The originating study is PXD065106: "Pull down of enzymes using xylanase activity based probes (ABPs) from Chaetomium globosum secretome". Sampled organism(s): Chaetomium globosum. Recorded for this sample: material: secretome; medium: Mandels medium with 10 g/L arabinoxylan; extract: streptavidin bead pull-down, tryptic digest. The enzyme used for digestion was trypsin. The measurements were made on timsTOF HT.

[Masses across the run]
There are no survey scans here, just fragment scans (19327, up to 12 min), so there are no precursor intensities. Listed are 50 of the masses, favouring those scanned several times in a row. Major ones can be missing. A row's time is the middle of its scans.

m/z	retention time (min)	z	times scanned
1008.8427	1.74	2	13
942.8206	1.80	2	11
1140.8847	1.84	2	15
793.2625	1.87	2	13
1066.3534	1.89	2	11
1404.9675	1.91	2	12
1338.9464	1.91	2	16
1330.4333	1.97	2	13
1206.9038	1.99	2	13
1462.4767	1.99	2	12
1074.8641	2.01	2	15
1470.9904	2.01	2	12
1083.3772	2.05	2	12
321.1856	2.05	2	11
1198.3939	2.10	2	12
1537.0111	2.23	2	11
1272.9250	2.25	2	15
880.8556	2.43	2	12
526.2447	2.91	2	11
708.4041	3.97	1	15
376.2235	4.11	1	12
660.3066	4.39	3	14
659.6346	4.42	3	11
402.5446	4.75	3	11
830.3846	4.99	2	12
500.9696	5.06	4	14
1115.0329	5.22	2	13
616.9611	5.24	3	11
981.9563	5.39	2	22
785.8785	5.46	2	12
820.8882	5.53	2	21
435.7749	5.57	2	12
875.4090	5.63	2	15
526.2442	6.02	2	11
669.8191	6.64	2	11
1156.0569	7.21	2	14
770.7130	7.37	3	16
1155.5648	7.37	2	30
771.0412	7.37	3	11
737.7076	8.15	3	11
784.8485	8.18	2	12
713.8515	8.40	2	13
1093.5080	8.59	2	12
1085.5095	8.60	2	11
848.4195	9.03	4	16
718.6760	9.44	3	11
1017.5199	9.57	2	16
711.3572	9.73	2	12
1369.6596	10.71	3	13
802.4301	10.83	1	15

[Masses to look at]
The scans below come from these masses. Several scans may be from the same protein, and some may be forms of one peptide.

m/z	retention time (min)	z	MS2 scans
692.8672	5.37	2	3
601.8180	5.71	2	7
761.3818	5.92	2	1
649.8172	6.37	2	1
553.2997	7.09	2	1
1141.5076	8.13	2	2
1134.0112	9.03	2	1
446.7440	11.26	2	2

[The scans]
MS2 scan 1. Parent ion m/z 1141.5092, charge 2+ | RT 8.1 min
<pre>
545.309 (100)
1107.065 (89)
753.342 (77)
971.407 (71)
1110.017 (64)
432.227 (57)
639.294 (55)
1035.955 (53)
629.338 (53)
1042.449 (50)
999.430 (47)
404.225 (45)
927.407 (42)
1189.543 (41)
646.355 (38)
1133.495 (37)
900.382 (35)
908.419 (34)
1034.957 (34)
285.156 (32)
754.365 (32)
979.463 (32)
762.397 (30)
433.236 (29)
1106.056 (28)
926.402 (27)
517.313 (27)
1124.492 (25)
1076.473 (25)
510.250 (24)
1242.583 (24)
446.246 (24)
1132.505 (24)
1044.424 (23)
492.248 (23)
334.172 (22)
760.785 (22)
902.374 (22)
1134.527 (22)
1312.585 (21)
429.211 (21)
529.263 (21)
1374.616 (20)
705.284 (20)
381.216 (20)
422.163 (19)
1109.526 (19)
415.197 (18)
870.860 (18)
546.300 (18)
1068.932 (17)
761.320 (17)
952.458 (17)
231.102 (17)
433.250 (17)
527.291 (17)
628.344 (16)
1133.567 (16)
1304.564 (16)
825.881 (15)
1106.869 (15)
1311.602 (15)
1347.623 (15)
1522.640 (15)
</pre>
What each peak is:
545.309	b5
753.342	y6
971.407	y8
432.227	b4
639.294	y5
629.338	b6-NH3
1042.449	y9
999.430	y17++
1189.543	y10
646.355	b6
900.382	y7
908.419	b8
1034.957	y18++
285.156	b3
979.463	b9
517.313	a5
1076.473	b10-NH3
510.250	y4
1132.505	precursor-H2O++
492.248	y4-H2O
1374.616	y12
381.216	y3
415.197	b4-NH3
761.320	y13++
527.291	b5-H2O
628.344	b6-H2O
1311.602	b12
Peptide candidates:
  VNAFLTDM[Oxidation]ANFAAM[Oxidation]NEEYAK (99%)

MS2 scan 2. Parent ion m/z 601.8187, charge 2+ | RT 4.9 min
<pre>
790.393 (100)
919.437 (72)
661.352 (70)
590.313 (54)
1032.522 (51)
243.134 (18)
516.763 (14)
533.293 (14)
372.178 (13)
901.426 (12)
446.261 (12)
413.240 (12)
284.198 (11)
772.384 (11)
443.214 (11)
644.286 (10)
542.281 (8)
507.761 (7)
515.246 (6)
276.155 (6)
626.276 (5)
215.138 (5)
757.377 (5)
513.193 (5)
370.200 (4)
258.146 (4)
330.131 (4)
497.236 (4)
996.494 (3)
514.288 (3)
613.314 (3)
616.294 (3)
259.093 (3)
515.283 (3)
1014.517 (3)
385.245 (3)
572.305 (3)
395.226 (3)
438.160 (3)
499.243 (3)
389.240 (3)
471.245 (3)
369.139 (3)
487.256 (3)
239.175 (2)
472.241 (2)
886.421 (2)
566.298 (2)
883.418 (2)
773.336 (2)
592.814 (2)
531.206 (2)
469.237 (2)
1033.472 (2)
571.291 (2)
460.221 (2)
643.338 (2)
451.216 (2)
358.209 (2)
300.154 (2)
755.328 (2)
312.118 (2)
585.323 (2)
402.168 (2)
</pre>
What each peak is:
790.393	y8
919.437	y9
661.352	y7
590.313	y6
1032.522	y10
243.134	int LE
516.763	y10++
533.293	y5
372.178	int LEE
901.426	y9-H2O
446.261	y4
413.240	b4
284.198	b3
772.384	y8-H2O
443.214	int LEEA
542.281	b5
507.761	y10-H2O++
276.155	y2
215.138	int LE-CO
757.377	b8
258.146	y2-H2O
330.131	int EEA
514.288	a5
613.314	b6
259.093	int EE
515.283	y5-H2O
1014.517	y10-H2O
385.245	a4
572.305	y6-H2O
395.226	b4-H2O
389.240	y3
471.245	int VLEE
566.298	y11++
592.814	precursor-H2O++
460.221	y9++
643.338	y7-H2O
451.216	y9-H2O++
300.154	int GIE
312.118	int EEA-H2O
585.323	a6
Peptide candidates:
  AVLEEAGSGIEK (99%)

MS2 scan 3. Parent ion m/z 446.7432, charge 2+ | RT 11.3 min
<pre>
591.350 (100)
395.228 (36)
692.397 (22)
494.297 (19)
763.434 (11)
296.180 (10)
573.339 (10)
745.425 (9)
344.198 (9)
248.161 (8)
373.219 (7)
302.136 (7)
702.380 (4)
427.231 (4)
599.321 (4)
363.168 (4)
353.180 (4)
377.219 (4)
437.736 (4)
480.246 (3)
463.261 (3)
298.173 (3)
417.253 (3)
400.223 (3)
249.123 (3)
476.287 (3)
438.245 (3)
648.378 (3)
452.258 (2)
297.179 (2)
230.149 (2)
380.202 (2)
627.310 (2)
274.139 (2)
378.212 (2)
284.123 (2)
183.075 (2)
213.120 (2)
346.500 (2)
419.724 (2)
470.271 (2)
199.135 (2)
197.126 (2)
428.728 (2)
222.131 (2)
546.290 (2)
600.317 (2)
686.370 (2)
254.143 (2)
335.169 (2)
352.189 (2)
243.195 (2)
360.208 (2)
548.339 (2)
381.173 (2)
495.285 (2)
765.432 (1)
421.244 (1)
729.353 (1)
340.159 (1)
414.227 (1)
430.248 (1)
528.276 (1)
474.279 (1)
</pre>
What each peak is:
591.350	y5
395.228	y3
692.397	y6
494.297	y4
763.434	y7
296.180	y5++
573.339	y5-H2O
745.425	y7-H2O
344.198	int PVF
248.161	y2
373.219	y7-H2O++
302.136	b3
377.219	y3-H2O
437.736	precursor-H2O++
480.246	b5-H2O
298.173	int TPV
249.123	int FT
476.287	y4-H2O
230.149	y2-H2O
627.310	b6-H2O
274.139	a3
284.123	b3-H2O
183.075	b2-H2O
381.173	b4-H2O
Peptide candidates:
  [Acetyl]-SATPVFTK (99%)

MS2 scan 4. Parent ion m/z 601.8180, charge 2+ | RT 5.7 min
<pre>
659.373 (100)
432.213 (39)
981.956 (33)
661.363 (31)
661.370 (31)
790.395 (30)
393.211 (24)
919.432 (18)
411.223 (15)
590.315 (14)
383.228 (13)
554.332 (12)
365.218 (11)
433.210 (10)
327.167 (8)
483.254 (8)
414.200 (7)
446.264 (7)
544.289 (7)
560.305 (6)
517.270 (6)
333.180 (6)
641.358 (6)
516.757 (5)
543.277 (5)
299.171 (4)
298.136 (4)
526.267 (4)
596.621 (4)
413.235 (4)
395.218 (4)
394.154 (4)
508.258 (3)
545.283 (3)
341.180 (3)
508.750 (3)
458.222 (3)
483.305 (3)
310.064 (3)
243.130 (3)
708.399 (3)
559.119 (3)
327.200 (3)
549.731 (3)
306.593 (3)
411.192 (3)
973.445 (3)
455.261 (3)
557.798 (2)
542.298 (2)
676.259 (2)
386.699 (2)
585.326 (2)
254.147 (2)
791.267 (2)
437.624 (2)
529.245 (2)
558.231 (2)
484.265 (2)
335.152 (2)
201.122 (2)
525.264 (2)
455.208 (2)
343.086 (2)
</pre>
Same precursor as scan 2. The peaks in common include scan 2's b4, y4, y6, y7, y8, y9 and y10++.
What each peak is:
661.363	y7
790.395	y8
919.432	y9
590.315	y6
446.264	y4
516.757	y10++
413.235	b4
508.258	y10-NH3++
386.699	y8-H2O++
Peptide candidates:
  AVLEEAGSGIEK (99%)

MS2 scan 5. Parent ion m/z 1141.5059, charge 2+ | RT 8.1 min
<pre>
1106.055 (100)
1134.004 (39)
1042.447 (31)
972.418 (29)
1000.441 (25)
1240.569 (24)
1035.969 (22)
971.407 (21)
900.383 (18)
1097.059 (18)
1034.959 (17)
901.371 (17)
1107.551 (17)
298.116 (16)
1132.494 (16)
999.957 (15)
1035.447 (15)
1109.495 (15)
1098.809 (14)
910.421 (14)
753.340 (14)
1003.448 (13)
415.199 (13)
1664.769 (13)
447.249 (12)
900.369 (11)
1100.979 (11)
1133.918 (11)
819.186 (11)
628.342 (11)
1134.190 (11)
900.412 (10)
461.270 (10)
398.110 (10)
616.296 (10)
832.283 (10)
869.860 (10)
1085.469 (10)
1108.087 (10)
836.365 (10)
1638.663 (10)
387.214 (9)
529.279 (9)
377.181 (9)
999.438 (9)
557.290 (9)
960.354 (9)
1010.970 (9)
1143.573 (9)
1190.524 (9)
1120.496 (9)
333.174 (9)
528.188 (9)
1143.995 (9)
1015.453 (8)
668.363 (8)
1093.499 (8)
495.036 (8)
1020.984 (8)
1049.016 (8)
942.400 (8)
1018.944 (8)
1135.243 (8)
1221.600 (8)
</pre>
The same precursor as scan 1 and at about the same time. Shared peaks include that scan's y6, y7, y8, y9, y17++ and y18++.
What each peak is:
1042.447	y9
1240.569	b11
971.407	y8
900.383	y7
1034.959	y18++
1132.494	precursor-H2O++
753.340	y6
415.199	b4-NH3
628.342	b6-H2O
999.438	y17++
1093.499	b10
Peptide candidates:
  VNAFLTDM[Oxidation]ANFAAM[Oxidation]NEEYAK (90%)

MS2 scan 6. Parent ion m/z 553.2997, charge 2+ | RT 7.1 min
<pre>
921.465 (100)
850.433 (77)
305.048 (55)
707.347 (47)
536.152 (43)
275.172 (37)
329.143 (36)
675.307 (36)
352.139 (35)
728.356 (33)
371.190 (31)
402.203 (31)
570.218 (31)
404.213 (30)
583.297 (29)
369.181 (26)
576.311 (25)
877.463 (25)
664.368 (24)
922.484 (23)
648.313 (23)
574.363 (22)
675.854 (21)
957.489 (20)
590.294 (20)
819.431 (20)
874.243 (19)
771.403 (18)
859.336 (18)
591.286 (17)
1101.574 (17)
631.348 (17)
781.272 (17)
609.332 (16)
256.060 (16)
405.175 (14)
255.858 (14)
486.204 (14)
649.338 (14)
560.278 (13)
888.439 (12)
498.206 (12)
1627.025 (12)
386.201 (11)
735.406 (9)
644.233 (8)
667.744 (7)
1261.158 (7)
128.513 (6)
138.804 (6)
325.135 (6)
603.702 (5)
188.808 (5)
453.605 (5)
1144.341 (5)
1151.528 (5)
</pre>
What each peak is:
921.465	y8
850.433	y7
275.172	y2
371.190	b4
404.213	y3
664.368	y5
405.175	int ADAF
386.201	y3-H2O
735.406	y6
Peptide candidates:
  ALADAFIEQK (99%)

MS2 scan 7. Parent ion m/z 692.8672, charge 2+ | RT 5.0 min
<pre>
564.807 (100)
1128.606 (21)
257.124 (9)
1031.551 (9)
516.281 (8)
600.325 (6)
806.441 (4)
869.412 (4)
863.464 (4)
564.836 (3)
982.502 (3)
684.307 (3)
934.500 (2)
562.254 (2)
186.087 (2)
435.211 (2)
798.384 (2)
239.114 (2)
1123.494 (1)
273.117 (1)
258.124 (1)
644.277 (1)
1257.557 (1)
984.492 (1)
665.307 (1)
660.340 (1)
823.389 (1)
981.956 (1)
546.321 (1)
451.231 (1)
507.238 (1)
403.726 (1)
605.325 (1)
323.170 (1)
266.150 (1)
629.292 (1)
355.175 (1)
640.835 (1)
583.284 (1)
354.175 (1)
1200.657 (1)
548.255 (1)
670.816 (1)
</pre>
What each peak is:
564.807	y11++
1128.606	y11
257.124	b3
1031.551	y10
516.281	y10++
600.325	y12++
806.441	y7
863.464	y8
934.500	y9
186.087	b2
239.114	b3-H2O
660.340	int PYSQAI
546.321	y5
451.231	b5
403.726	y7++
323.170	int PPAG
266.150	int APP
583.284	int PPAGPY
354.175	b4
Peptide candidates:
  NAAPPAGPYSQAIK (99%)

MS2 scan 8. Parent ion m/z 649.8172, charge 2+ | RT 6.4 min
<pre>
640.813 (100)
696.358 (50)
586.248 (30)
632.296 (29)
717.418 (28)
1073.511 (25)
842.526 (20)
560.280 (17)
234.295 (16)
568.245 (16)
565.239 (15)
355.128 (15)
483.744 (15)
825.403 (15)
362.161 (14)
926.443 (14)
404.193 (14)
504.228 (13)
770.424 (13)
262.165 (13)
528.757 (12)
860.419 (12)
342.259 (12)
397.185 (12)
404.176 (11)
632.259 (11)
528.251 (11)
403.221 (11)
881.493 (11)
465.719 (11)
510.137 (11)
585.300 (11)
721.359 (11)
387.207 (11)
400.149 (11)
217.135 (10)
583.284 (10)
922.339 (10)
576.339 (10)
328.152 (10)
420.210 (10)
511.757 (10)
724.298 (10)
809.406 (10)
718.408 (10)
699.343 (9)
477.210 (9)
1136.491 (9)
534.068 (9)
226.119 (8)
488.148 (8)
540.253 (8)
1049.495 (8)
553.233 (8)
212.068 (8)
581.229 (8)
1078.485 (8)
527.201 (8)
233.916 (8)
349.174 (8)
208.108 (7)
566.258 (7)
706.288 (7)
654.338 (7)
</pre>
What each peak is:
640.813	precursor-H2O++
696.358	y6
586.248	b5-NH3
1073.511	y9
825.403	y7
926.443	y8
404.193	y7-H2O++
528.757	y9-H2O++ isotope
528.251	y9-H2O++
420.210	y4
699.343	b6-NH3
226.119	b2
1078.485	b9-NH3
208.108	b2-H2O
Peptide candidates:
  QPFTEIYSEGK (99%)

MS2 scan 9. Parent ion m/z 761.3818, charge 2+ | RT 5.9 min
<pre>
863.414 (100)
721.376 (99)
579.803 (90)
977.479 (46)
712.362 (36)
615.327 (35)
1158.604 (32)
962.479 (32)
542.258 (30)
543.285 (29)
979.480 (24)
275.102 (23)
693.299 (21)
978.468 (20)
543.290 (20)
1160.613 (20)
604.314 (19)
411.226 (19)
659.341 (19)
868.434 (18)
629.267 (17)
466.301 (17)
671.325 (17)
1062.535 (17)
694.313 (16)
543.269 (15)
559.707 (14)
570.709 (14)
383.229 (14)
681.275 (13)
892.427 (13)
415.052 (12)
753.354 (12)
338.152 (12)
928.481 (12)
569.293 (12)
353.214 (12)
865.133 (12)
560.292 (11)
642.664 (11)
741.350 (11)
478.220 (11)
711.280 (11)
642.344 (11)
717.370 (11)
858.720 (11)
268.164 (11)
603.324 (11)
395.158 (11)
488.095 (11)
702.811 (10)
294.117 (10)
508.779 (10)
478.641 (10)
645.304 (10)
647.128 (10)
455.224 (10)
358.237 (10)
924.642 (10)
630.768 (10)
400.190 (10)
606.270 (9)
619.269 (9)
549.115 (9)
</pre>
What each peak is:
863.414	y8
579.803	y11++
615.327	y12++
1158.604	y11
962.479	y9
542.258	b5-H2O
275.102	b2-H2O
693.299	y6
659.341	b6
466.301	int PVVGI
478.220	y4
268.164	int APV
606.270	y5
Peptide candidates:
  EYAPVVGISQEDSK (90%)

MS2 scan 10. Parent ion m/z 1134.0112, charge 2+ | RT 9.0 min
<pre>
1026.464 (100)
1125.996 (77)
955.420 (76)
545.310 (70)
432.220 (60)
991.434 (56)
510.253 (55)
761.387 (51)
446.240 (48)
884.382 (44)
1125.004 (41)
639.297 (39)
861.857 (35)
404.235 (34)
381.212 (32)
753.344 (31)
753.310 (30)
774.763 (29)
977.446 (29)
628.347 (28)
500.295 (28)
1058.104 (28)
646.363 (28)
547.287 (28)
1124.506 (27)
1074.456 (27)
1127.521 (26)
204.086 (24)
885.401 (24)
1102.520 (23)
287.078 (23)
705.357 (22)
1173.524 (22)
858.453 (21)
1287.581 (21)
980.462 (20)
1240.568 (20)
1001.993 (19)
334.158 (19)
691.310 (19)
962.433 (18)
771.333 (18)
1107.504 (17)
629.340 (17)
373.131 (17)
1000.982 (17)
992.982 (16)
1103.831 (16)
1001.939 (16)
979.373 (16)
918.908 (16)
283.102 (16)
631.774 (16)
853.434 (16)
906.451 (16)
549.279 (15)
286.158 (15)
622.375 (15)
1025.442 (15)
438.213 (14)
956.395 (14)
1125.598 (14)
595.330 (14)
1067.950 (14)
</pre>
What each peak is:
1026.464	y9
955.420	y8
545.310	b5
432.220	b4
991.434	y17++
510.253	y4
761.387	b7
446.240	int NAFL
884.382	y7
1125.004	precursor-NH3++
639.297	y5
381.212	y3
753.344	y6
753.310	y13++
628.347	b6-H2O
646.363	b6
1124.506	precursor-H2O++
1173.524	y10
1287.581	y11
1240.568	b11
962.433	b9-NH3
629.340	b6-NH3
Peptide candidates:
  VNAFLTDM[Oxidation]ANFAAMNEEYAK as its M+1 isotope (99%)

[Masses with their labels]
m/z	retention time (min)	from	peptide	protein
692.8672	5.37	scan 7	NAAPPAGPYSQAIK	Protein HMF1 (Q2HG80)
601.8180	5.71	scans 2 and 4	AVLEEAGSGIEK	Protein HMF1 (Q2HG80)
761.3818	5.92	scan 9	EYAPVVGISQEDSK	Peptide hydrolase (Q2GN48)
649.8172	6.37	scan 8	QPFTEIYSEGK	Peptide hydrolase (Q2GN48)
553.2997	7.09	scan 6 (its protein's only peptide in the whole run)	ALADAFIEQK	PBP domain-containing protein (Q2GRY9) (rests on one peptide)
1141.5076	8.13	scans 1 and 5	VNAFLTDM[Oxidation]ANFAAM[Oxidation]NEEYAK	Protein HMF1 (Q2HG80)
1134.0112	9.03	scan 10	VNAFLTDM[Oxidation]ANFAAMNEEYAK as its M+1 isotope	Protein HMF1 (Q2HG80)
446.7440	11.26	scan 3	[Acetyl]-SATPVFTK	Protein HMF1 (Q2HG80)

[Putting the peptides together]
- Scans 1, 2, 3, 4, 5, 7 and 10: 4 peptides of Protein HMF1 (CHGG_00774, Q2HG80). These scans cover residues 2-23, 60-71 and 75-94 of its 124 residues.
- Scans 8 and 9: 2 peptides of Peptide hydrolase (CHGG_10606, Q2GN48). These scans cover residues 108-118 and 211-224 of its 541 residues.